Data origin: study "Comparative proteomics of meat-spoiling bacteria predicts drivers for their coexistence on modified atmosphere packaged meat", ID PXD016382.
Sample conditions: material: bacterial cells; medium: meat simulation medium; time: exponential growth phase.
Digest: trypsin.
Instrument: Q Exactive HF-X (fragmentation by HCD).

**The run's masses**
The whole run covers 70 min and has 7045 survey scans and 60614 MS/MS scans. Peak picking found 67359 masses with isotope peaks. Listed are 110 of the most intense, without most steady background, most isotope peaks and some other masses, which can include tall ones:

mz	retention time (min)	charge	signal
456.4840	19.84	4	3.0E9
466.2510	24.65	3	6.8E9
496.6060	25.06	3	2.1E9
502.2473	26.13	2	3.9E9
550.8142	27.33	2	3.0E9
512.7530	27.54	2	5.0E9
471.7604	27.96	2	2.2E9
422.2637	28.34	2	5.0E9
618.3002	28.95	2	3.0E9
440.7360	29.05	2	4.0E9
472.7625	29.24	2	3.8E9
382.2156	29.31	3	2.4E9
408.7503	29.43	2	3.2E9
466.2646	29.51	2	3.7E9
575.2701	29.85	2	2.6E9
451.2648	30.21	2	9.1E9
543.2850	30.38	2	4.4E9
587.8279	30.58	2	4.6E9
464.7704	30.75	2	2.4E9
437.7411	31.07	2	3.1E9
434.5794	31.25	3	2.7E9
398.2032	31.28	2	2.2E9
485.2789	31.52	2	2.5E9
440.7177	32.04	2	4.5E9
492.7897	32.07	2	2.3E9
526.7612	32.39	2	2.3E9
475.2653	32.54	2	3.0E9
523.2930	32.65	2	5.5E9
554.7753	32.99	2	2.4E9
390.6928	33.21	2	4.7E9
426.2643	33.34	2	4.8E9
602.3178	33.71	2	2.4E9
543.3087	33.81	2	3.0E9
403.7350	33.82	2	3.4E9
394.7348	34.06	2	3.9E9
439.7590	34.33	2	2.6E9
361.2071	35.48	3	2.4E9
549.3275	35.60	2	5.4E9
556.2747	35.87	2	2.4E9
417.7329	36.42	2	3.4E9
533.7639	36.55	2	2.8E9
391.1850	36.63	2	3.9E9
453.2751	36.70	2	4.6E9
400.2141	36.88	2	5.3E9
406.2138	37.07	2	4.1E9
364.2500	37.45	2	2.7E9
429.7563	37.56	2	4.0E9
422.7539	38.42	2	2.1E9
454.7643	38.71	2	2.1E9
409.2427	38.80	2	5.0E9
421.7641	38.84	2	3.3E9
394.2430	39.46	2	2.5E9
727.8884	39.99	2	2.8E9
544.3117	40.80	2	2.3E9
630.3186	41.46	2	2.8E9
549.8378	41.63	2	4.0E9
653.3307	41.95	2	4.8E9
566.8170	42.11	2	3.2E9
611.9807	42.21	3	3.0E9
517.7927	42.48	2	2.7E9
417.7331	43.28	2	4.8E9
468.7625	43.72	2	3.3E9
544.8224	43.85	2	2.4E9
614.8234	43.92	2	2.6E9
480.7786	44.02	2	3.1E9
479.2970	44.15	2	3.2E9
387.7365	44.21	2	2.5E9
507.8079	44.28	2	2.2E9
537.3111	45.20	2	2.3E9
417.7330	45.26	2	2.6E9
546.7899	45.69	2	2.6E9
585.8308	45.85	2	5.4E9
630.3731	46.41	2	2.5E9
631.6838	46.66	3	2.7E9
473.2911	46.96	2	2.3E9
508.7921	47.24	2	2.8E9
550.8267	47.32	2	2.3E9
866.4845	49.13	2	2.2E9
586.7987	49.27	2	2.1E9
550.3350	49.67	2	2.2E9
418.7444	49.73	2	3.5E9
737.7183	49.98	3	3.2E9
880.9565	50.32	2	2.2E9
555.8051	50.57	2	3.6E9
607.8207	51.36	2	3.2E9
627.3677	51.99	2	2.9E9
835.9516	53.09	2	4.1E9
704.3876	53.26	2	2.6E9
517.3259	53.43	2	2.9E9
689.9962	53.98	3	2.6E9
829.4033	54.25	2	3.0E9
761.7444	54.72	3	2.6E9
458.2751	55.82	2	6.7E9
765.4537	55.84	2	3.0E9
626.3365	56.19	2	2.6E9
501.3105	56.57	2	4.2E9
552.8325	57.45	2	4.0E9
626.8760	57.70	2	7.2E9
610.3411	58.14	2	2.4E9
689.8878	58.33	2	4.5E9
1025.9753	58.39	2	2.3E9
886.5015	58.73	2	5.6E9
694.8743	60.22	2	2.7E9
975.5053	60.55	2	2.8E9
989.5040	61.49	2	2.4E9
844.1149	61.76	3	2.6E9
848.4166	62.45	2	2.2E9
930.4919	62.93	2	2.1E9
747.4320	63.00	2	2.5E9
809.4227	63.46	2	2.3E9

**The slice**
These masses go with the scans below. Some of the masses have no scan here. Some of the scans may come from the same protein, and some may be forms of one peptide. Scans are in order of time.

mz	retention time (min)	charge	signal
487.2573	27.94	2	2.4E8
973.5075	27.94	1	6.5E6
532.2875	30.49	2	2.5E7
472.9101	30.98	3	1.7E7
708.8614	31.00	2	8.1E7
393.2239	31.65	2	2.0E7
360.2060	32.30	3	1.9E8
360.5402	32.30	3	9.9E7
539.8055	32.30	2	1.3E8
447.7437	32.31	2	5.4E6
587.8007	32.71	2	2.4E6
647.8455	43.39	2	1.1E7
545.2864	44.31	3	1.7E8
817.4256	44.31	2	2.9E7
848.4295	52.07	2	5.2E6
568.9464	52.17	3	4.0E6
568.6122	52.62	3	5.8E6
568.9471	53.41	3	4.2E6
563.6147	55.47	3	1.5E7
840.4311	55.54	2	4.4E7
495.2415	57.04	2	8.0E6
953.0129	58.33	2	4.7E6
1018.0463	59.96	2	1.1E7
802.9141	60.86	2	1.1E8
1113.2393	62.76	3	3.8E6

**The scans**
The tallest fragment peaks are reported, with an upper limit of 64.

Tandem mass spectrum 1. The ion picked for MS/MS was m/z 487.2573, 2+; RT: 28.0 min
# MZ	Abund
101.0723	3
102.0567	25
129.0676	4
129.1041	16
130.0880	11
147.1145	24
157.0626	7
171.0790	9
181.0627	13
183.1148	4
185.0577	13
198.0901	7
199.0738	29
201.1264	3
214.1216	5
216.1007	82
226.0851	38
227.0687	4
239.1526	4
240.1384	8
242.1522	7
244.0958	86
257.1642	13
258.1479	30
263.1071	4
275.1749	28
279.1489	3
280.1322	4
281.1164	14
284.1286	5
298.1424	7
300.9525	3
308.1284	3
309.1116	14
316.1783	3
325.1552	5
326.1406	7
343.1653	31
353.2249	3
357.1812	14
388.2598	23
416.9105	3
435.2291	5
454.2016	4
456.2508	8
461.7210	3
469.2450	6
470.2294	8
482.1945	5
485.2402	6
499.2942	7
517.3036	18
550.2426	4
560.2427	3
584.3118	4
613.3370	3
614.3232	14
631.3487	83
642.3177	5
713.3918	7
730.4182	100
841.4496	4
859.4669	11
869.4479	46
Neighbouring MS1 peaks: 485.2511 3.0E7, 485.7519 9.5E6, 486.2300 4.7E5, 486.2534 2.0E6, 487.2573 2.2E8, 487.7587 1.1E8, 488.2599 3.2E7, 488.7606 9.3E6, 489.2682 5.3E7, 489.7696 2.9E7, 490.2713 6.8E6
Potential peptides:
  NEVNELQK - high
From: Probable nitronate monooxygenase (C122C_0883, A0A9Q3SXZ6)
Annotated peaks: {"Q immonium": 101.0723, "E immonium": 102.0567, "y1-H2O": 129.1041, "y1-NH3": 130.0880, "y1": 147.1145, "internal VN": 214.1216, "a2": 216.1007, "b2-H2O": 226.0851, "b2-NH3": 227.0687, "internal LQ": 242.1522, "b2": 244.0958, "y2-H2O": 257.1642, "y2-NH3": 258.1479, "y2": 275.1749, "y5++": 316.1783, "b3-H2O": 325.1552, "b3-NH3": 326.1406, "b3": 343.1653, "internal NEL": 357.1812, "y3": 388.2598, "internal VNEL": 456.2508, "internal NELQ": 485.2402, "y4-H2O": 499.2942, "y4": 517.3036, "y5-H2O": 613.3370, "y5-NH3": 614.3232, "y5": 631.3487, "y6-NH3": 713.3918, "y6": 730.4182, "y7-H2O": 841.4496, "y7": 859.4669}

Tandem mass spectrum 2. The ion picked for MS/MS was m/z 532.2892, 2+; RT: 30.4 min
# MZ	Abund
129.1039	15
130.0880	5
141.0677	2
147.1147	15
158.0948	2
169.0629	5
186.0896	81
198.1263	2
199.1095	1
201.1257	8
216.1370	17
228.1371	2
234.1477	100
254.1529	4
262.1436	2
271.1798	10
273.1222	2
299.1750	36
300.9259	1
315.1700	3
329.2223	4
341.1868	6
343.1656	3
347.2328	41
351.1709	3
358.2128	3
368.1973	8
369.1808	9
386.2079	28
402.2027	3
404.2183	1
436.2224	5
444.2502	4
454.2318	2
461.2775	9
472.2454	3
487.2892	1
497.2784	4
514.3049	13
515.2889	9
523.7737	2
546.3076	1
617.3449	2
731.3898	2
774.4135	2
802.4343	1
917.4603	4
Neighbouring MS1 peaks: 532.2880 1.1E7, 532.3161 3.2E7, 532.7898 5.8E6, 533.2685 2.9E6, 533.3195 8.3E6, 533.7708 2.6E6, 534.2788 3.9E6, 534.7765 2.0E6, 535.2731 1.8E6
Potential peptides:
  RELFANADK - fairly high
From: COG2740: Predicted nucleic-acid-binding protein implicated in transcription termination (C122C_0314, A0A9Q3SWR9)
Annotated peaks: {"y1-H2O": 129.1039, "y1-NH3": 130.0880, "y1": 147.1147, "y2": 262.1436, "y3-H2O": 315.1700, "y8++": 454.2318, "precursor-NH3++": 523.7737, "b4": 546.3076, "b5": 617.3449, "b6": 731.3898, "b7": 802.4343, "b8": 917.4603}

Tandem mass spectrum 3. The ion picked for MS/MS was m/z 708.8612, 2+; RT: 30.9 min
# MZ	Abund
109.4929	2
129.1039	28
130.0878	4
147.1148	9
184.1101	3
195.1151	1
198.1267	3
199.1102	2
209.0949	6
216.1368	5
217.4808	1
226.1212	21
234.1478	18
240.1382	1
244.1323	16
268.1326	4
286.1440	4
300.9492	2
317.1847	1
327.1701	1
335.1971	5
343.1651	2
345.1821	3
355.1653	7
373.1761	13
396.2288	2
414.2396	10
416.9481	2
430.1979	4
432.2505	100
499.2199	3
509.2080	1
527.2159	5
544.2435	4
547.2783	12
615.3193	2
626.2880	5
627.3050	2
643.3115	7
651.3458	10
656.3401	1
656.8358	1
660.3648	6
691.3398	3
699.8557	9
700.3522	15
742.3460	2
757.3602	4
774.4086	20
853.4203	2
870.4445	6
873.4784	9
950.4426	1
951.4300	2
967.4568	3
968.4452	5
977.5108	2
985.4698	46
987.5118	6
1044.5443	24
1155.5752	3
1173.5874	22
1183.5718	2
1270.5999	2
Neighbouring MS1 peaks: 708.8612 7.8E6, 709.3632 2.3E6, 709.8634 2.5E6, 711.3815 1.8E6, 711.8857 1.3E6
Potential peptides:
  DKEGNVNLDPTSK - high
From: COG2740: Predicted nucleic-acid-binding protein implicated in transcription termination (C122C_0314, A0A9Q3SWR9)
Annotated peaks: {"y1-H2O": 129.1039, "y1-NH3": 130.0878, "y1": 147.1148, "internal PT": 199.1102, "a2": 216.1368, "b2-H2O": 226.1212, "y2": 234.1478, "b2": 244.1323, "internal PTS-H2O": 268.1326, "internal PTS": 286.1440, "y3-H2O": 317.1847, "y3": 335.1971, "internal NLD": 343.1651, "a3": 345.1821, "b3-H2O": 355.1653, "b3": 373.1761, "y4-H2O": 414.2396, "b4": 430.1979, "y4": 432.2505, "b5-NH3": 527.2159, "b5": 544.2435, "y5": 547.2783, "a6": 615.3193, "b6-NH3": 626.2880, "b6": 643.3115, "y12++": 651.3458, "y6": 660.3648, "precursor-H2O++": 699.8557, "precursor-NH3++": 700.3522, "b7": 757.3602, "y7": 774.4086, "b8-NH3": 853.4203, "b8": 870.4445, "y8": 873.4784, "b9-H2O": 967.4568, "b9-NH3": 968.4452, "b9": 985.4698, "y10": 1044.5443, "y11-H2O": 1155.5752, "y11": 1173.5874, "b11": 1183.5718, "b12": 1270.5999}

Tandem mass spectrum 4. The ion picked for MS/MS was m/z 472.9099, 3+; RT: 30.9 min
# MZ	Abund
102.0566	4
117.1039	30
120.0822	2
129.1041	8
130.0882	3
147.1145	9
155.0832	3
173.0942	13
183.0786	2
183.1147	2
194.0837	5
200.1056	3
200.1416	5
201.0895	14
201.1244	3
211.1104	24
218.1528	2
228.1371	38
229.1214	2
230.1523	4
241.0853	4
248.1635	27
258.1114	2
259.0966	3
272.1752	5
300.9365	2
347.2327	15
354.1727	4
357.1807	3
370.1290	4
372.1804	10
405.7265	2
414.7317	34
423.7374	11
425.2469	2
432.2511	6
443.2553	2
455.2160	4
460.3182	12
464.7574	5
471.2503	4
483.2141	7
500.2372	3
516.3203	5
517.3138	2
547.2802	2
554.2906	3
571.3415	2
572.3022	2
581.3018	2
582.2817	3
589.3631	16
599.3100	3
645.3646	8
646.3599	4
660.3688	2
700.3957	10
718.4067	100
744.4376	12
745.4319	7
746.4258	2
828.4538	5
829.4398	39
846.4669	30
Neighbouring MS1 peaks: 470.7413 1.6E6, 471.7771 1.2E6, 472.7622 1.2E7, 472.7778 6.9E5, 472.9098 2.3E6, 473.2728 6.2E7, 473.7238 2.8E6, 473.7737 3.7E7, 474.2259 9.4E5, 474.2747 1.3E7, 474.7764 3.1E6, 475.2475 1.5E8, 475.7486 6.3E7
Same neutral mass as scan 3, in a different charge state and at about the same time. Recurring here: scan 3's y1, y4, y5 and y6.
Potential peptides:
  DKEGNVNLDPTSK - fairly high
From: COG2740: Predicted nucleic-acid-binding protein implicated in transcription termination (C122C_0314, A0A9Q3SWR9)
Annotated peaks: {"y1-NH3": 130.0882, "y1": 147.1145, "y4": 432.2511, "y5": 547.2802, "y6": 660.3688}

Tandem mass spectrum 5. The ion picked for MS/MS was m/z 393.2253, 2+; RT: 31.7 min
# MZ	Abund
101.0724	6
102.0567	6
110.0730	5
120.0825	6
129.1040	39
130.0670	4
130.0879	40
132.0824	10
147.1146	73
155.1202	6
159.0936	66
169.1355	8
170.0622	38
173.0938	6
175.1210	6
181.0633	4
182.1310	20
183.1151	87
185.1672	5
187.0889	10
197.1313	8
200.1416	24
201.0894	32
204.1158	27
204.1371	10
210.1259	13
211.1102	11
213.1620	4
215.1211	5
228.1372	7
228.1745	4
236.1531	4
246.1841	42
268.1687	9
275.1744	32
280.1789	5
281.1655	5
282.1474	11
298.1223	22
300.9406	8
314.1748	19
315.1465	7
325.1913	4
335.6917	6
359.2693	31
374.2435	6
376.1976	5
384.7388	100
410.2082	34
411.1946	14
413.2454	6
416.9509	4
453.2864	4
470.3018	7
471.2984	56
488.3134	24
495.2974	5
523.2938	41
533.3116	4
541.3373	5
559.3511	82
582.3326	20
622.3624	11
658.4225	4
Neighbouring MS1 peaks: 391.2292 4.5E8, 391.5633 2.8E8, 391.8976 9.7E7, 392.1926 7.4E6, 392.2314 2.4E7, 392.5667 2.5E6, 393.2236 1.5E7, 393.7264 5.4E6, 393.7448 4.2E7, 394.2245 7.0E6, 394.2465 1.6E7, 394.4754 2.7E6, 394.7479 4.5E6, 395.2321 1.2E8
Potential peptides:
  WQPVAGK - high
From: Uncharacterized protein (C122C_1229, A0A9Q3XTR7)
Annotated peaks: {"Q immonium": 101.0724, "y1-H2O": 129.1040, "y1-NH3": 130.0879, "y1": 147.1146, "W immonium": 159.0936, "y2": 204.1371, "internal VAG": 228.1372, "y5++": 236.1531, "internal PVA": 268.1687, "y3": 275.1744, "b2-NH3": 298.1223, "b2": 315.1465, "internal QPV": 325.1913, "y4": 374.2435, "y5": 471.2984, "y6-NH3": 582.3326}

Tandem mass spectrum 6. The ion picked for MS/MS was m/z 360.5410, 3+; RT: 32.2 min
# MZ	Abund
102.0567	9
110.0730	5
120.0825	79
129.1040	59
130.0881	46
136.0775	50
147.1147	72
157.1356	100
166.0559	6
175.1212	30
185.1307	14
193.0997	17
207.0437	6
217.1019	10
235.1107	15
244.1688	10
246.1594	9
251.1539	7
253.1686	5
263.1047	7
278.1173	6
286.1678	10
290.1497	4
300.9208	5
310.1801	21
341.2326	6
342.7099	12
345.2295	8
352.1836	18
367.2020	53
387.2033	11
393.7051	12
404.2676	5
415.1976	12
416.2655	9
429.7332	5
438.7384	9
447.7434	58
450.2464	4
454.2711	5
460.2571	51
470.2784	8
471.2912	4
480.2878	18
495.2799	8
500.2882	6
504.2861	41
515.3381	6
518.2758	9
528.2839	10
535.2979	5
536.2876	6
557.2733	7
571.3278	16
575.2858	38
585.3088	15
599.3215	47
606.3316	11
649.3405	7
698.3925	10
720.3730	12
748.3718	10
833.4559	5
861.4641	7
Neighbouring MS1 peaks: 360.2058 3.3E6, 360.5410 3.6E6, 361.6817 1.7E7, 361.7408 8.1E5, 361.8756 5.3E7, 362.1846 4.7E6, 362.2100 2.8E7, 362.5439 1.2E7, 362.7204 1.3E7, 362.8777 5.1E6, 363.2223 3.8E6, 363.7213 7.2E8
Potential peptides:
  AIREELGYK selected as M+1 - high
From: Ribulose-phosphate 3-epimerase (rpe, A0A9Q3SYJ6)
Annotated peaks: {"E immonium": 102.0567, "y1-H2O": 129.1040, "y1-NH3": 130.0881, "Y immonium": 136.0775, "y1": 147.1147, "a2": 157.1356, "b2": 185.1307, "y2": 310.1801, "b3": 341.2326, "y3": 367.2020, "internal REE": 415.1976, "y7-H2O++": 438.7384, "y7++": 447.7434, "b4": 470.2784, "y4": 480.2878, "y8-H2O++": 495.2799, "y8++": 504.2861, "internal IREE": 528.2839, "a5": 571.3278, "b5": 599.3215}

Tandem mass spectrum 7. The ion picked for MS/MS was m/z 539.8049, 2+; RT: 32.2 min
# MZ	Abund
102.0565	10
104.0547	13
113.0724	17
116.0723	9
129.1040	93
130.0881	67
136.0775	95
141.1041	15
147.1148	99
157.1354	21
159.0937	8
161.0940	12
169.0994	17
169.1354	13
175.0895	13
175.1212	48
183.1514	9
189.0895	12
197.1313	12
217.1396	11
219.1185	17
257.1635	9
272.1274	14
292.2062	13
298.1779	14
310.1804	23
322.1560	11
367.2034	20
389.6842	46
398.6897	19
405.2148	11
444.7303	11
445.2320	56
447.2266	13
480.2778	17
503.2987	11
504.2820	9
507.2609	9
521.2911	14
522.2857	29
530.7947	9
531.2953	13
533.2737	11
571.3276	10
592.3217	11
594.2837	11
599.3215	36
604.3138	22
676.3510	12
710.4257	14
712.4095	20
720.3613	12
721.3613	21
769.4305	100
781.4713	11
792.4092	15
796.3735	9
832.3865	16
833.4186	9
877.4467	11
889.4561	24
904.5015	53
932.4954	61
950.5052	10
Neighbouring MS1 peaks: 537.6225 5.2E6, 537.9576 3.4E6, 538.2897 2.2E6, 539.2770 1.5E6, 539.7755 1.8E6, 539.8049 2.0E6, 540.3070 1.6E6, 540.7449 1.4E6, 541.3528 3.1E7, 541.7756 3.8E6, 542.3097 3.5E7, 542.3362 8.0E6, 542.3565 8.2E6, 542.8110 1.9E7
Potential peptides:
  AIREELGYK - high
From: Ribulose-phosphate 3-epimerase (rpe, A0A9Q3SYJ6)
Annotated peaks: {"E immonium": 102.0565, "y1-H2O": 129.1040, "y1-NH3": 130.0881, "Y immonium": 136.0775, "y1": 147.1148, "a2": 157.1354, "y2": 310.1804, "y3": 367.2034, "y8++": 504.2820, "precursor-H2O++": 530.7947, "precursor-NH3++": 531.2953, "a5": 571.3276, "b5": 599.3215, "b6": 712.4095, "y6-H2O": 720.3613, "b7": 769.4305, "y7-NH3": 877.4467, "a8": 904.5015, "b8": 932.4954}
Likely co-fragmented peptide: RPIITEASM(+15.99)AQTER (3+, m/z 540.29): y1 175.1212, y3 405.2148, y4 533.2737, y5 604.3138, b6 710.4257, b7 781.4713

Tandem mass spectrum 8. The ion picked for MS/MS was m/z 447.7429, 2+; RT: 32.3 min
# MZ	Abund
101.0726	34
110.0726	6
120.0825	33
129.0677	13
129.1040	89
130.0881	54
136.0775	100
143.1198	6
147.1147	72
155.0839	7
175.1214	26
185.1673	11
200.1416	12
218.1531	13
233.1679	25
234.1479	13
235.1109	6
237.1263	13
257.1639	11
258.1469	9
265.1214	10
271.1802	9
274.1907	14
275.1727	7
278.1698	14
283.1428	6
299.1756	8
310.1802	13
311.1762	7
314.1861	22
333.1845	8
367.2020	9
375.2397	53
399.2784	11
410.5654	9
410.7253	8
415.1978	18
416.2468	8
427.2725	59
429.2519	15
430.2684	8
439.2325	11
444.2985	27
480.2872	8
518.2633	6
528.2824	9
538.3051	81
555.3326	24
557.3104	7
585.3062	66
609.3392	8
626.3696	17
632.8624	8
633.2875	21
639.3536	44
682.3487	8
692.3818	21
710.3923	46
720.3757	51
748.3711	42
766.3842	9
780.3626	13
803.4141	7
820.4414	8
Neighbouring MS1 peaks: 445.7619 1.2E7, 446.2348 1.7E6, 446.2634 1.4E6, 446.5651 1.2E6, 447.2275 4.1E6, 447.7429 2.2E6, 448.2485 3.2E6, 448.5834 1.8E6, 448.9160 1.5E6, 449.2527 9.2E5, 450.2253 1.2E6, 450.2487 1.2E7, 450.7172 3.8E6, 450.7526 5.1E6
Relative to scan 7, the neutral mass is about 184.12 Da lighter. The two peak together, so the shorter may have broken off the longer in the ion source. Recurring here: scan 7's y1, y2 and y3. Moved by the same mass: scan 7's b5 to 415.1978 (b3 here), b6 to 528.2824 (b4 here), b7 to 585.3062 (b5 here), b8 to 748.3711 (b6 here).
Potential peptides:
  REELGYK - fairly high
From: Ribulose-phosphate 3-epimerase (rpe, A0A9Q3SYJ6)
Annotated peaks: {"y1-H2O": 129.1040, "y1-NH3": 130.0881, "Y immonium": 136.0775, "y1": 147.1147, "y2": 310.1802, "y3": 367.2020, "b3": 415.1978, "precursor-NH3++": 439.2325, "y4": 480.2872, "b4": 528.2824, "a5": 557.3104, "b5": 585.3062, "a6": 720.3757, "b6": 748.3711}

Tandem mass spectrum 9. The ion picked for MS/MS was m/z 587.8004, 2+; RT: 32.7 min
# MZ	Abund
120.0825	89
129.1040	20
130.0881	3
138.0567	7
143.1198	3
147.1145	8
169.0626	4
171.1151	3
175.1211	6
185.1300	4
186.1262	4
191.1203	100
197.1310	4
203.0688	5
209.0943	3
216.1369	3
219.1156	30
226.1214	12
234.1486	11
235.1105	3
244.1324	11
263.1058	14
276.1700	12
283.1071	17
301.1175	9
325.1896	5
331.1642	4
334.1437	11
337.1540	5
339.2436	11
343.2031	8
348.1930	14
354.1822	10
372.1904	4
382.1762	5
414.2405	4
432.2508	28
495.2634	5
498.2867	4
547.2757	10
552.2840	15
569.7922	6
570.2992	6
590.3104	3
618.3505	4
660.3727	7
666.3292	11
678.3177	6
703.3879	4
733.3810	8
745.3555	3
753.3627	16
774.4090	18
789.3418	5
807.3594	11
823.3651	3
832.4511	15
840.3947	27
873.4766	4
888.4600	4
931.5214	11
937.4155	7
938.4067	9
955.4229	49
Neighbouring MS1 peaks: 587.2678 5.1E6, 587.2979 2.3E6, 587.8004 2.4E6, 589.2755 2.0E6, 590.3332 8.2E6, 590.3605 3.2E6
Potential peptides:
  EGNVNLDPTSK selected as M+1 - high
From: COG2740: Predicted nucleic-acid-binding protein implicated in transcription termination (C122C_0314, A0A9Q3SWR9)
Annotated peaks: {"y1-H2O": 129.1040, "y1-NH3": 130.0881, "y1": 147.1145, "b2-H2O": 169.0626, "y2-H2O": 216.1369, "y2": 234.1486, "b3-H2O": 283.1071, "b3": 301.1175, "b4-H2O": 382.1762, "y4-H2O": 414.2405, "y4": 432.2508, "y5": 547.2757, "y7": 774.4090, "y8": 873.4766}

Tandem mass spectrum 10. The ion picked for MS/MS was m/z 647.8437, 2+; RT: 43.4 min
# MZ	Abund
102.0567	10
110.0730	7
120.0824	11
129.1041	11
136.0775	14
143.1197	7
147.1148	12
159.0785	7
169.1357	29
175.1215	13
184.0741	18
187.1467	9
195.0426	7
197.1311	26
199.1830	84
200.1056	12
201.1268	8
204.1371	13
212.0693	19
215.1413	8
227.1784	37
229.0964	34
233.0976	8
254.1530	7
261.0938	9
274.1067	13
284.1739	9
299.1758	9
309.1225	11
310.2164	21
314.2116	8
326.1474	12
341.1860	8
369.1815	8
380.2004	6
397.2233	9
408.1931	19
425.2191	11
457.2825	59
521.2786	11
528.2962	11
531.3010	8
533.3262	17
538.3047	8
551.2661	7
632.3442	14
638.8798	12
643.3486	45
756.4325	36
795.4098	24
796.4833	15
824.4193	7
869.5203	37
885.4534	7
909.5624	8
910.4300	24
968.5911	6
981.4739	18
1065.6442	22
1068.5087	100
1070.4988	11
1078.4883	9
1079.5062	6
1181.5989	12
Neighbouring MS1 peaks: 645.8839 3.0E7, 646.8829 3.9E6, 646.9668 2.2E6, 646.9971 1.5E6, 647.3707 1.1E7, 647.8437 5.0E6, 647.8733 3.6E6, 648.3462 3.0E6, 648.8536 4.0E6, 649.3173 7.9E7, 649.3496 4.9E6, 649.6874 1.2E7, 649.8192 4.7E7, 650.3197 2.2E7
Potential peptides:
  ILSADYTNLER - high
From: Ribulose-phosphate 3-epimerase (rpe, A0A9Q3SYJ6)
Annotated peaks: {"E immonium": 102.0567, "Y immonium": 136.0775, "y1": 175.1215, "a2": 199.1830, "b2": 227.1784, "internal SAD": 274.1067, "b3": 314.2116, "y4": 531.3010, "y5": 632.3442, "y6": 795.4098, "y7": 910.4300, "y8": 981.4739, "y9": 1068.5087, "y10": 1181.5989}

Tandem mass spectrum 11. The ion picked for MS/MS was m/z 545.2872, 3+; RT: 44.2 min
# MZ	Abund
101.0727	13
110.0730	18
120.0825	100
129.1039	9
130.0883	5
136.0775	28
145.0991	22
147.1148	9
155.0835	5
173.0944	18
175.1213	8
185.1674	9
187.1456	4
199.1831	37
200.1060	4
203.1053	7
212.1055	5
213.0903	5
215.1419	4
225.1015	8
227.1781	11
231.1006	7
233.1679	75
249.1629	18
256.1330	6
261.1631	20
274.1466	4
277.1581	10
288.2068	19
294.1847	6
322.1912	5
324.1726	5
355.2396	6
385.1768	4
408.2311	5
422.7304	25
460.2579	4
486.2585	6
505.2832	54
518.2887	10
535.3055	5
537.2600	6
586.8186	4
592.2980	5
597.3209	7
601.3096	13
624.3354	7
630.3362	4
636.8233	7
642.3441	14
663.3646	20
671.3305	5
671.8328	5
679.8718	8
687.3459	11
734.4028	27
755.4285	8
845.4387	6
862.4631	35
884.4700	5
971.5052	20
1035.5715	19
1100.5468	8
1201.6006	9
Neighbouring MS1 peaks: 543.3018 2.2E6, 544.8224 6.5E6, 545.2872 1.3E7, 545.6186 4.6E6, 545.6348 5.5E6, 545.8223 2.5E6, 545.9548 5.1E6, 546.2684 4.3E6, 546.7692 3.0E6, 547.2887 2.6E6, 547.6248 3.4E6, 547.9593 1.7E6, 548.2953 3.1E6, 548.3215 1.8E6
Potential peptides:
  FLTATESEIHPNFK - high
From: Probable nitronate monooxygenase (C122C_0883, A0A9Q3SXZ6)
Annotated peaks: {"H immonium": 110.0730, "F immonium": 120.0825, "y1-H2O": 129.1039, "y1-NH3": 130.0883, "internal TA-CO": 145.0991, "y1": 147.1148, "internal TA-H2O": 155.0835, "internal TA": 173.0944, "internal LT-CO": 187.1456, "internal TE-CO": 203.1053, "internal PN": 212.1055, "internal TE-H2O": 213.0903, "internal LT": 215.1419, "internal TE": 231.1006, "a2": 233.1679, "b2": 261.1631, "y2-NH3": 277.1581, "y2": 294.1847, "y3": 408.2311, "y8++": 486.2585, "y4": 505.2832, "y10-H2O++": 592.2980, "y10++": 601.3096, "y11++": 636.8233, "y5": 642.3441, "y12++": 687.3459, "y6": 755.4285, "y7": 884.4700, "y8": 971.5052, "y9": 1100.5468, "y10": 1201.6006}
Likely co-fragmented peptide: LIQAGANVFR (2+, m/z 544.82): y1 175.1213, b2 227.1781, y2 322.1912, b3 355.2396, y4 535.3055, y6 663.3646, y7 734.4028, y8 862.4631

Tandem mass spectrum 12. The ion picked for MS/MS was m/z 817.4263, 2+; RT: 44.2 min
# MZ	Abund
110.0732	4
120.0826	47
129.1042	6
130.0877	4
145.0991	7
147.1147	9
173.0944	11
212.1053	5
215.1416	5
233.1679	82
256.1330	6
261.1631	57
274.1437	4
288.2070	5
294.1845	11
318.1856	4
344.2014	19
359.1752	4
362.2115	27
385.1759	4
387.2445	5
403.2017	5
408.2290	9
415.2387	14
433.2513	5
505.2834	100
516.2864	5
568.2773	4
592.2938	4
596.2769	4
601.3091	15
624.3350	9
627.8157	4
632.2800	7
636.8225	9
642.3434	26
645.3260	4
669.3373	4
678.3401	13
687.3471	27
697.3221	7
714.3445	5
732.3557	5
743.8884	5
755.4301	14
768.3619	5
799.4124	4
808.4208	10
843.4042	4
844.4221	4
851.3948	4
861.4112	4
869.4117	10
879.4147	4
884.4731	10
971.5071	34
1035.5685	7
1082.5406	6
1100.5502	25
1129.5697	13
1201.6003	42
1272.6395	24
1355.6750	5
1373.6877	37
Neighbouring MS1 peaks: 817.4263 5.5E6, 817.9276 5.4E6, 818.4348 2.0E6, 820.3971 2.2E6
Same neutral mass as scan 11, at another charge and at about the same time. The peaks in common include scan 11's y6, y7, y8, y9, y10, y10++, y11++ and y12++.
Potential peptides:
  FLTATESEIHPNFK - high
From: Probable nitronate monooxygenase (C122C_0883, A0A9Q3SXZ6)
Annotated peaks: {"H immonium": 110.0732, "F immonium": 120.0826, "y1-H2O": 129.1042, "y1-NH3": 130.0877, "internal TA-CO": 145.0991, "y1": 147.1147, "internal TA": 173.0944, "internal PN": 212.1053, "internal LT": 215.1416, "a2": 233.1679, "internal TAT-H2O": 256.1330, "b2": 261.1631, "internal TAT": 274.1437, "y2": 294.1845, "b3-H2O": 344.2014, "internal PNF": 359.1752, "b3": 362.2115, "y3": 408.2290, "b4-H2O": 415.2387, "b4": 433.2513, "y4": 505.2834, "b5-H2O": 516.2864, "y10-H2O++": 592.2938, "y10++": 601.3091, "y11-H2O++": 627.8157, "y11++": 636.8225, "y5": 642.3434, "b6-H2O": 645.3260, "y12-H2O++": 678.3401, "y12++": 687.3471, "y13++": 743.8884, "y6": 755.4301, "precursor-H2O++": 808.4208, "b8-H2O": 861.4112, "b8": 879.4147, "y7": 884.4731, "y8": 971.5071, "y9-H2O": 1082.5406, "y9": 1100.5502, "b10": 1129.5697, "y10": 1201.6003, "y11": 1272.6395, "y12-H2O": 1355.6750, "y12": 1373.6877}

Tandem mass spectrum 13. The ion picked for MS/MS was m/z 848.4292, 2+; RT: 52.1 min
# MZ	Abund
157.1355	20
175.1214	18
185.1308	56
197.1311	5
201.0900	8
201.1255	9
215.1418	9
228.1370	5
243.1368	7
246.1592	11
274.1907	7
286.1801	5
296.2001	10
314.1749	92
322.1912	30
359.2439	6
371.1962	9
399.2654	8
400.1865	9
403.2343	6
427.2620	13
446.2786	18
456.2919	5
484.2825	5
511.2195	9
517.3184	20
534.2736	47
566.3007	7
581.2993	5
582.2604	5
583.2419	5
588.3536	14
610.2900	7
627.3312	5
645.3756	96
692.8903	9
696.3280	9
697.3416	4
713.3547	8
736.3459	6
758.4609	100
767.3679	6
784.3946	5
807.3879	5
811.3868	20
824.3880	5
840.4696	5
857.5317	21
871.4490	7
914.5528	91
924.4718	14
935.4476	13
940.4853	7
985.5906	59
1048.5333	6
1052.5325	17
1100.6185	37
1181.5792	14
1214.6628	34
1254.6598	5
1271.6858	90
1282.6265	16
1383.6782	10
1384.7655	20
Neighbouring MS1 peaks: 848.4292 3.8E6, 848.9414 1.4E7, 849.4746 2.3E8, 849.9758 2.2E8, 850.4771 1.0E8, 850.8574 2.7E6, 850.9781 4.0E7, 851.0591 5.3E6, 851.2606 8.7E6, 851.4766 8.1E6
Potential peptides:
  GVAAAFMLGAAGAQM(+15.99)GTR - fairly high
From: Probable nitronate monooxygenase (C122C_0883, A0A9Q3SXZ6)
Annotated peaks: {"y1": 175.1214, "b3": 228.1370, "y7": 736.3459, "y8": 807.3879, "y10-CH4SO": 871.4490, "y10": 935.4476, "y11": 1048.5333}

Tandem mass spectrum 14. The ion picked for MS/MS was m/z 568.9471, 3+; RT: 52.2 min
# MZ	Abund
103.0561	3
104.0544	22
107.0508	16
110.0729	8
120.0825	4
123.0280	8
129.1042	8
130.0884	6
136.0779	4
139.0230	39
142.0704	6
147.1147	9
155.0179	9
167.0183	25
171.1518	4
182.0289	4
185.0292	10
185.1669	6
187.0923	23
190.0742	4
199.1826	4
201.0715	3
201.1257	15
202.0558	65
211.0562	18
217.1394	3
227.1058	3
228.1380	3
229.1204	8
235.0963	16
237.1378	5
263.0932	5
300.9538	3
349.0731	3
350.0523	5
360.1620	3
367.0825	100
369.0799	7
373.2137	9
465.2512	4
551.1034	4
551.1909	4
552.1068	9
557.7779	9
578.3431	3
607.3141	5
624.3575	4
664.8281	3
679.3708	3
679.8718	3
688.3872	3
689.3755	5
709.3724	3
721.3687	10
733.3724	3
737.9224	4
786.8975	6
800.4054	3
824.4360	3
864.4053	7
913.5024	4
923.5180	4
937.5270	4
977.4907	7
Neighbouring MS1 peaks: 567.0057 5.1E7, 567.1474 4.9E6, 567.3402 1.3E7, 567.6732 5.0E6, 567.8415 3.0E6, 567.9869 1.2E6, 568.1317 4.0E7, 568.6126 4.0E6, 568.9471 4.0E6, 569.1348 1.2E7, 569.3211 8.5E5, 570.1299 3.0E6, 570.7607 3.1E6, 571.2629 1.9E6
Potential peptides:
  MMLDVHLMVM(+15.99)NPEK selected as M+1 - fairly high
  MMLDVHLM(+15.99)VMNPEK selected as M+1 - very low
The fragments leave the site open.
From: Ribulose-phosphate 3-epimerase (rpe, A0A9Q3SYJ6)
Annotated peaks under the best match: {"M immonium": 104.0544, "H immonium": 110.0729, "y1-H2O": 129.1042, "y1-NH3": 130.0884, "y1": 147.1147, "a2": 235.0963, "b2": 263.0932, "y3": 373.2137, "y9++": 557.7779, "y10++": 607.3141, "y11++": 664.8281, "y12-CH4SO++": 689.3755, "y12++": 721.3687, "y6": 733.3724, "y13++": 786.8975, "y7-CH4SO": 800.4054, "y7": 864.4053, "y8": 977.4907}

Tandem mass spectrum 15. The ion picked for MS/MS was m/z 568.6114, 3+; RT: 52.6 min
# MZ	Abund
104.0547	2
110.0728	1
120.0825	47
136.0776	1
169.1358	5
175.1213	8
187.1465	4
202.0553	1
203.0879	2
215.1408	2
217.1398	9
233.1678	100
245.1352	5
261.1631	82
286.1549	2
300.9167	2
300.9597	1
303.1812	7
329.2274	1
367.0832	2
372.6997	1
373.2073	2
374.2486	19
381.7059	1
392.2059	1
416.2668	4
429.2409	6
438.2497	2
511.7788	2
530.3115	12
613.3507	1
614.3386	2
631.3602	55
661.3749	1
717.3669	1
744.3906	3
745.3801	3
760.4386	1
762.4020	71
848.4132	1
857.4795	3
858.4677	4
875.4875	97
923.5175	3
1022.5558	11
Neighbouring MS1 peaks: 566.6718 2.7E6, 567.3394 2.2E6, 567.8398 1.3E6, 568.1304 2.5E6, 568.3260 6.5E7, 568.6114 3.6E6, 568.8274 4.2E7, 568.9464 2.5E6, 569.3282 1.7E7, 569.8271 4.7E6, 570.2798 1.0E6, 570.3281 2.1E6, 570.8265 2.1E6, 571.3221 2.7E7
Potential peptides:
  MMLDVHLM(+15.99)VMNPEK - very low
  MM(+15.99)LDVHLMVMNPEK - very low
  M(+15.99)MLDVHLMVMNPEK - very low
The fragments leave the site open.
From: Ribulose-phosphate 3-epimerase (rpe, A0A9Q3SYJ6), if the peptide is right
Annotated peaks under the best match: {"M immonium": 104.0547, "H immonium": 110.0728, "y3": 373.2073, "y6": 717.3669}

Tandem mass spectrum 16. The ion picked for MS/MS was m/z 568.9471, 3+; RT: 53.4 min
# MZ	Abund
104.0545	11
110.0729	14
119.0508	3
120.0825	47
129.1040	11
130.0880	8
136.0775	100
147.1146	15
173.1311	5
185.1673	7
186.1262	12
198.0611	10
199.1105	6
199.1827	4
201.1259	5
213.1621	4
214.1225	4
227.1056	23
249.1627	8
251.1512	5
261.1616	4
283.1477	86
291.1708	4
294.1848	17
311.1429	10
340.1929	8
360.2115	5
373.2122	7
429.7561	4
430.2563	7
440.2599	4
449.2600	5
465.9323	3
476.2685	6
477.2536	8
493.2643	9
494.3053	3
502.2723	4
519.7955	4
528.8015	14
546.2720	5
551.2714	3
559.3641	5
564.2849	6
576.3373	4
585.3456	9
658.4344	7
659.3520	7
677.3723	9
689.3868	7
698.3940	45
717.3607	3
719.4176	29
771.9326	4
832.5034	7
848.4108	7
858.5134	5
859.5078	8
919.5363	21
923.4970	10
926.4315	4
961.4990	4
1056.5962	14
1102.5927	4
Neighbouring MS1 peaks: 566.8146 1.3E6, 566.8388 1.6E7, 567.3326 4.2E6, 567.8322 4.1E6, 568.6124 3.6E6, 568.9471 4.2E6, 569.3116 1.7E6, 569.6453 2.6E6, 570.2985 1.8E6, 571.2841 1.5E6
Potential peptides:
  MM(+15.99)LDVHLMVMNPEK selected as M+1 - low
  M(+15.99)MLDVHLMVMNPEK selected as M+1 - very low
The fragments leave the site open.
From: Ribulose-phosphate 3-epimerase (rpe, A0A9Q3SYJ6), if the peptide is right
Annotated peaks under the best match: {"M immonium": 104.0545, "H immonium": 110.0729, "y1-H2O": 129.1040, "y1-NH3": 130.0880, "y1": 147.1146, "y3": 373.2122, "y7": 848.4108, "y8": 961.4990}

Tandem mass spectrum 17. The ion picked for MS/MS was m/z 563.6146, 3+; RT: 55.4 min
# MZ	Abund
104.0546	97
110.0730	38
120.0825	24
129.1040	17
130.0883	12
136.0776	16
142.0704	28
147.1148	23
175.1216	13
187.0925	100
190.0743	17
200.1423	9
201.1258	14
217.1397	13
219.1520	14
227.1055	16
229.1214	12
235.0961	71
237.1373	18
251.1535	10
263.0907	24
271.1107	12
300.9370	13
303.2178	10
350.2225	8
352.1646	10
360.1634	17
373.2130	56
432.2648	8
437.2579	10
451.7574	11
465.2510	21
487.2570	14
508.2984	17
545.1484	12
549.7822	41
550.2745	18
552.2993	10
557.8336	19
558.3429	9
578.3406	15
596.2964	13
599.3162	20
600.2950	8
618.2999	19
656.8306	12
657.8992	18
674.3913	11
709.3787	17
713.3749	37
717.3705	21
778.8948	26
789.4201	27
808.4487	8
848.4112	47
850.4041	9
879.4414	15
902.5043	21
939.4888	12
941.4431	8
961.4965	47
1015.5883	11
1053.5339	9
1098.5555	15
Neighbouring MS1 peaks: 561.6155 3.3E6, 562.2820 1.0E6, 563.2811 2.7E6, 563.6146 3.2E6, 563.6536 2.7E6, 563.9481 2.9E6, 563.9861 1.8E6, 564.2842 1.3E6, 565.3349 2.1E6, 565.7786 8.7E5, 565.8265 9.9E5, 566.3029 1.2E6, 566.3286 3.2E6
Potential peptides:
  MMLDVHLMVMNPEK selected as M+1 - high
From: Ribulose-phosphate 3-epimerase (rpe, A0A9Q3SYJ6)
Annotated peaks: {"M immonium": 104.0546, "H immonium": 110.0730, "y1-H2O": 129.1040, "y1-NH3": 130.0883, "y1": 147.1148, "internal LD-CO": 201.1258, "internal PE": 227.1055, "internal LD": 229.1214, "a2": 235.0961, "internal VH": 237.1373, "internal HL": 251.1535, "b2": 263.0907, "internal VHL": 350.2225, "internal DVH": 352.1646, "internal MLD": 360.1634, "y3": 373.2130, "internal LDVH": 465.2510, "y4": 487.2570, "y9++": 549.7822, "y10++": 599.3162, "y5": 618.2999, "y11++": 656.8306, "y12++": 713.3749, "y6": 717.3705, "y13++": 778.8948, "y7": 848.4112, "y8": 961.4965, "y9": 1098.5555}

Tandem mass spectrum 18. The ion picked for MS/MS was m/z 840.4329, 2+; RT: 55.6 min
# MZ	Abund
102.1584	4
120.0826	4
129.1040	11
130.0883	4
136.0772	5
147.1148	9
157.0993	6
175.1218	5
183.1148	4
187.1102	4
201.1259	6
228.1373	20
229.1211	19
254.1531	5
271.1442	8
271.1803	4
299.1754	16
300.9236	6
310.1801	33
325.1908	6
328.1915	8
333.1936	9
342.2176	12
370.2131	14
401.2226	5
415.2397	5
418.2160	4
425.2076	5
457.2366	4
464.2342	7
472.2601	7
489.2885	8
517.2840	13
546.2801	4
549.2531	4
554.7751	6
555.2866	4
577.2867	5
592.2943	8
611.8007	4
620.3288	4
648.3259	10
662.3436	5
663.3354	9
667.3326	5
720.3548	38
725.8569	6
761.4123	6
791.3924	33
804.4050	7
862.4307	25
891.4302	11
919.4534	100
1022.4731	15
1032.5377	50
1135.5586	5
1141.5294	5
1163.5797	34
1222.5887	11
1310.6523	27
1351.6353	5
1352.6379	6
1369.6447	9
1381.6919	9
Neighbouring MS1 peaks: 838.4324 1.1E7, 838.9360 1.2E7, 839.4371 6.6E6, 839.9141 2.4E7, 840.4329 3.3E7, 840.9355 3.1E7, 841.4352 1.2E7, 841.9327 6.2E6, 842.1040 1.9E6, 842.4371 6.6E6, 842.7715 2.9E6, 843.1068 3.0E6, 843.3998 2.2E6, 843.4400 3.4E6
Against scan 13, this peptide measures about 15.99 Da lighter. Recurring here: that scan's b3 and y1. Moved by the same mass: scan 13's y7 to 720.3548, y8 to 791.3924, y10 to 919.4534, y11 to 1032.5377.
Potential peptides:
  GVAAAFMLGAAGAQMGTR - high
From: Probable nitronate monooxygenase (C122C_0883, A0A9Q3SXZ6)
Annotated peaks: {"F immonium": 120.0826, "a2": 129.1040, "b2": 157.0993, "y1": 175.1218, "b3": 228.1373, "internal AAGA": 271.1442, "a4": 271.1803, "b4": 299.1754, "y3": 333.1936, "a5": 342.2176, "b5": 370.2131, "y4": 464.2342, "a6": 489.2885, "b6": 517.2840, "y5": 592.2943, "a7": 620.3288, "b7": 648.3259, "y6": 663.3354, "y7": 720.3548, "b8": 761.4123, "y8": 791.3924, "y9": 862.4307, "y10": 919.4534, "y11": 1032.5377, "y12": 1163.5797, "y13": 1310.6523, "y14": 1381.6919}

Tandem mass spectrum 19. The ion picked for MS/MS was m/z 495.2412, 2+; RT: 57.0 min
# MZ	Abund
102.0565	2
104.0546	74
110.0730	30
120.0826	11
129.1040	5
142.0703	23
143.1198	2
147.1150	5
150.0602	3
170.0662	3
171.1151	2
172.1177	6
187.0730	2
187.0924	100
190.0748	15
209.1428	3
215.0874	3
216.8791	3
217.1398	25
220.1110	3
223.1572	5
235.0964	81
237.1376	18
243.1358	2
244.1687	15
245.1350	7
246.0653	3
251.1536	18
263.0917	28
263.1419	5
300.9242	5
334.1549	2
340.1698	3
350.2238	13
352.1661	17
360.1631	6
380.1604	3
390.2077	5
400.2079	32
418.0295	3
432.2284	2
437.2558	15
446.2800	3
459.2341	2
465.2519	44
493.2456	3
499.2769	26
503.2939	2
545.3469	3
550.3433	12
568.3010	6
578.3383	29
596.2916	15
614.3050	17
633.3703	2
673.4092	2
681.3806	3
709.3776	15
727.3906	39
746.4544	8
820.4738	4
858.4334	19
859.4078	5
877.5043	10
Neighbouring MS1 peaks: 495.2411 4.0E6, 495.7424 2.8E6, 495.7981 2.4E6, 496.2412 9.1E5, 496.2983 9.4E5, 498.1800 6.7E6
Potential peptides:
  MMLDVHLM - high
From: Ribulose-phosphate 3-epimerase (rpe, A0A9Q3SYJ6)
Annotated peaks: {"M immonium": 104.0546, "H immonium": 110.0730, "y1": 150.0602, "internal VH-CO": 209.1428, "internal HL-CO": 223.1572, "a2": 235.0964, "internal VH": 237.1376, "y2-H2O": 245.1350, "internal HL": 251.1536, "b2": 263.0917, "internal VHL": 350.2238, "internal DVH": 352.1661, "internal MLD": 360.1631, "y3": 400.2079, "internal MLDV": 459.2341, "internal LDVH": 465.2519, "y4": 499.2769, "y5-H2O": 596.2916, "y5": 614.3050, "y6-H2O": 709.3776, "y6": 727.3906, "y7": 858.4334}

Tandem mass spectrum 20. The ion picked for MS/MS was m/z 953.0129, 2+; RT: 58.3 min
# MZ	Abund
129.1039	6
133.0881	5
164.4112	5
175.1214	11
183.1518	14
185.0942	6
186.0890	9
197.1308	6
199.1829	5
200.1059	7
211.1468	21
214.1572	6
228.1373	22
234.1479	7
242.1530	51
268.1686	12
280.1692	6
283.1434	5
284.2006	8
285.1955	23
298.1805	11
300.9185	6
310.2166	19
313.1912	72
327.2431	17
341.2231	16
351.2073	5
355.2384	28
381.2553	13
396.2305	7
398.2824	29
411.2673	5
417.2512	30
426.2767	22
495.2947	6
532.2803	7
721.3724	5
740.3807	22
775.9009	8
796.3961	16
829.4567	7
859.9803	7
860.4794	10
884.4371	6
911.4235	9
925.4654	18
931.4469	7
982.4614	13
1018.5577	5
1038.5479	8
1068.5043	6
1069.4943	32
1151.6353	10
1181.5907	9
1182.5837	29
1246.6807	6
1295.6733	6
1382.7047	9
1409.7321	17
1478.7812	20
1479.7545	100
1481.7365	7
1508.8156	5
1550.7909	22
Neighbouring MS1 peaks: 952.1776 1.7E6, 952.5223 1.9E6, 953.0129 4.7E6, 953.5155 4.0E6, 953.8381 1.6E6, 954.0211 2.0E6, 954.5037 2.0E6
Potential peptides:
  AGIIAPSILSADYTN(+0.98)LER - high
From: Ribulose-phosphate 3-epimerase (rpe, A0A9Q3SYJ6)
Annotated peaks: {"y1": 175.1214, "internal PS": 185.0942, "a3": 214.1572, "b3": 242.1530, "internal PSI-H2O": 280.1692, "internal GII": 284.2006, "internal PSI": 298.1805, "a4": 327.2431, "b4": 355.2384, "a5": 398.2824, "internal PSIL": 411.2673, "y3": 417.2512, "b5": 426.2767, "y4": 532.2803, "y13++": 740.3807, "y14++": 775.9009, "y6": 796.3961, "y7": 911.4235, "y8": 982.4614, "y9": 1069.4943, "y10": 1182.5837, "y11": 1295.6733, "y12": 1382.7047, "y13": 1479.7545, "y14": 1550.7909}

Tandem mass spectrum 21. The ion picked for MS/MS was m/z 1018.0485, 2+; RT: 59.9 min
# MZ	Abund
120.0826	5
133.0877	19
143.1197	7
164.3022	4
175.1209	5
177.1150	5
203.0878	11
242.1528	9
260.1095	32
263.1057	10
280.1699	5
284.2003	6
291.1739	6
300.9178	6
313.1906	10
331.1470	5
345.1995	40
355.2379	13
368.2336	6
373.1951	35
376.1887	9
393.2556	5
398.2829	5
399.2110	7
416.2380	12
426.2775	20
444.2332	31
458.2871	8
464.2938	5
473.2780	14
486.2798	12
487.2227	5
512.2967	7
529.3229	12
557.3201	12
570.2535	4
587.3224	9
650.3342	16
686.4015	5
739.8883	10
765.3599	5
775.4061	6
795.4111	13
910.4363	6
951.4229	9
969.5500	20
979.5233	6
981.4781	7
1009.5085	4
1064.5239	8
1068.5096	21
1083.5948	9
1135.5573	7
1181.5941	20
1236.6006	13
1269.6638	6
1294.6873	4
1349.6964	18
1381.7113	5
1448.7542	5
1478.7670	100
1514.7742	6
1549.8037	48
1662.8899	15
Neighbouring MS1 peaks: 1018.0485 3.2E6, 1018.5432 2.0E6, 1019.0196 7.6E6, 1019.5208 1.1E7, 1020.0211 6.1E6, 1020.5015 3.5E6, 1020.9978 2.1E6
Against scan 10, the neutral mass is about 740.41 Da heavier. The peaks in common include that scan's y1, y6, y7, y8, y9 and y10.
Potential peptides:
  MAGIIAPSILSADYTNLER - high
From: Ribulose-phosphate 3-epimerase (rpe, A0A9Q3SYJ6)
Annotated peaks: {"y1": 175.1209, "b2": 203.0878, "internal AGI": 242.1528, "b3": 260.1095, "internal GII": 284.2003, "a4": 345.1995, "internal AGII": 355.2379, "b4": 373.1951, "a5": 458.2871, "b5": 486.2798, "a6": 529.3229, "b6": 557.3201, "y13++": 739.8883, "y14++": 775.4061, "y6": 795.4111, "y7": 910.4363, "y8": 981.4781, "y9": 1068.5096, "y10": 1181.5941, "y11": 1294.6873, "y12": 1381.7113, "y13": 1478.7670, "y14": 1549.8037, "y15": 1662.8899}

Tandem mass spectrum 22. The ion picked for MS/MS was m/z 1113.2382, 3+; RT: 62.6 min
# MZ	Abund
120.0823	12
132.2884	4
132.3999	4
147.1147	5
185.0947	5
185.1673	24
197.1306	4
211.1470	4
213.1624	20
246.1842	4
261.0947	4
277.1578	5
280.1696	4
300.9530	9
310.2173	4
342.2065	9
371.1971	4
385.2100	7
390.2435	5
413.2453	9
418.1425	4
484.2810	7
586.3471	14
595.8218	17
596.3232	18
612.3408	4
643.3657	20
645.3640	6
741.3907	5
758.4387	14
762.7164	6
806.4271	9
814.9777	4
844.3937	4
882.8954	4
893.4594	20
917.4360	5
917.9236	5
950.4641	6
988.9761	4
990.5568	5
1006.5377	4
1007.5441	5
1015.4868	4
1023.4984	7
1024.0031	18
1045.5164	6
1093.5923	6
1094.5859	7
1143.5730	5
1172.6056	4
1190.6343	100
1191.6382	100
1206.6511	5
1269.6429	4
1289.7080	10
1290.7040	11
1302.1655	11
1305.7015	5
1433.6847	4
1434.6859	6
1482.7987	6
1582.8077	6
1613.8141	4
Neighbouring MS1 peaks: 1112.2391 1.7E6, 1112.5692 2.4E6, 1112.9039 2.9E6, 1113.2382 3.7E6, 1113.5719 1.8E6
Potential peptides:
  LVEAAGAEYLHIDVMDGNFVPSISYGPGWVK selected as M+3 - fairly high
From: Ribulose-phosphate 3-epimerase (rpe, A0A9Q3SYJ6)
Annotated peaks: {"F immonium": 120.0823, "y1": 147.1147, "internal PS": 185.0947, "a2": 185.1673, "internal VP": 197.1306, "b2": 213.1624, "y2": 246.1842, "internal YL": 277.1578, "b3": 342.2065, "internal VEAA": 371.1971, "internal PSIS": 385.2100, "b4": 413.2453, "internal MDGN": 418.1425, "b5": 484.2810, "y5": 586.3471, "y11++": 595.8218, "y11++ isotope": 596.3232, "b7": 612.3408, "y6": 643.3657, "y12++": 645.3640, "b8": 741.3907, "y7": 806.4271, "y8": 893.4594, "y9": 1006.5377, "y9 isotope": 1007.5441, "b19++": 1023.4984, "b19++ isotope": 1024.0031, "y10": 1093.5923, "y10 isotope": 1094.5859, "y11": 1190.6343, "y11 isotope": 1191.6382, "y12": 1289.7080, "y12 isotope": 1290.7040}

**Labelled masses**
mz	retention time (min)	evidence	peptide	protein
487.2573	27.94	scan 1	NEVNELQK	Probable nitronate monooxygenase (A0A9Q3SXZ6)
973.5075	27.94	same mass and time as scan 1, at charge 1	NEVNELQK	Probable nitronate monooxygenase (A0A9Q3SXZ6)
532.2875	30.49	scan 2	RELFANADK	COG2740: Predicted nucleic-acid-binding protein implicated in transcription termination (A0A9Q3SWR9)
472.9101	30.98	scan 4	DKEGNVNLDPTSK	COG2740: Predicted nucleic-acid-binding protein implicated in transcription termination (A0A9Q3SWR9)
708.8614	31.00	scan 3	DKEGNVNLDPTSK	COG2740: Predicted nucleic-acid-binding protein implicated in transcription termination (A0A9Q3SWR9)
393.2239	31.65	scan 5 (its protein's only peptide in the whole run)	WQPVAGK	Uncharacterized protein (A0A9Q3XTR7) (rests on one peptide)
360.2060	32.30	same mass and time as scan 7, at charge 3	AIREELGYK	rpe
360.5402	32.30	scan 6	AIREELGYK selected as M+1	rpe
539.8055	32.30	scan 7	AIREELGYK	rpe
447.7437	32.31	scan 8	REELGYK	rpe
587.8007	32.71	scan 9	EGNVNLDPTSK selected as M+1	COG2740: Predicted nucleic-acid-binding protein implicated in transcription termination (A0A9Q3SWR9)
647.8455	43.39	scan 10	ILSADYTNLER	rpe
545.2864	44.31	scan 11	FLTATESEIHPNFK	Probable nitronate monooxygenase (A0A9Q3SXZ6)
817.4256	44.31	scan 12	FLTATESEIHPNFK	Probable nitronate monooxygenase (A0A9Q3SXZ6)
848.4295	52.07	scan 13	GVAAAFMLGAAGAQM(+15.99)GTR	Probable nitronate monooxygenase (A0A9Q3SXZ6)
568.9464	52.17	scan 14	MMLDVHLMVM(+15.99)NPEK selected as M+1 (site uncertain)	rpe
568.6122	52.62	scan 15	MMLDVHLM(+15.99)VMNPEK (only a guess)	rpe, if the peptide is right
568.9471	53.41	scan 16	MM(+15.99)LDVHLMVMNPEK selected as M+1 (uncertain)	rpe, if the peptide is right
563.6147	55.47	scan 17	MMLDVHLMVMNPEK selected as M+1	rpe
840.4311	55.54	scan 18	GVAAAFMLGAAGAQMGTR	Probable nitronate monooxygenase (A0A9Q3SXZ6)
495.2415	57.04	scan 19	MMLDVHLM	rpe
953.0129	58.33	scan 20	AGIIAPSILSADYTN(+0.98)LER	rpe
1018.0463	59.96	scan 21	MAGIIAPSILSADYTNLER	rpe
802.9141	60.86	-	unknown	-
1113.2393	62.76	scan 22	LVEAAGAEYLHIDVMDGNFVPSISYGPGWVK selected as M+3	rpe

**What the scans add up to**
- Scans 1, 11, 12, 13 and 18: 3 peptides of Probable nitronate monooxygenase (C122C_0883, A0A9Q3SXZ6). These scans cover residues 180-211 and 247-254 of its 321 residues.
- Scans 2, 3, 4 and 9: 3 peptides of COG2740: Predicted nucleic-acid-binding protein implicated in transcription termination (C122C_0314, A0A9Q3SWR9). These scans cover residues 29-41 and 92-100 of its 100 residues.
- Scans 6, 7, 8, 10, 14, 17, 19, 20, 21 and 22: 8 peptides of Ribulose-phosphate 3-epimerase (rpe, A0A9Q3SYJ6). These scans cover residues 1-19, 23-53, 61-74 and 161-169 of its 218 residues. Scans 15 and 16 may belong here too.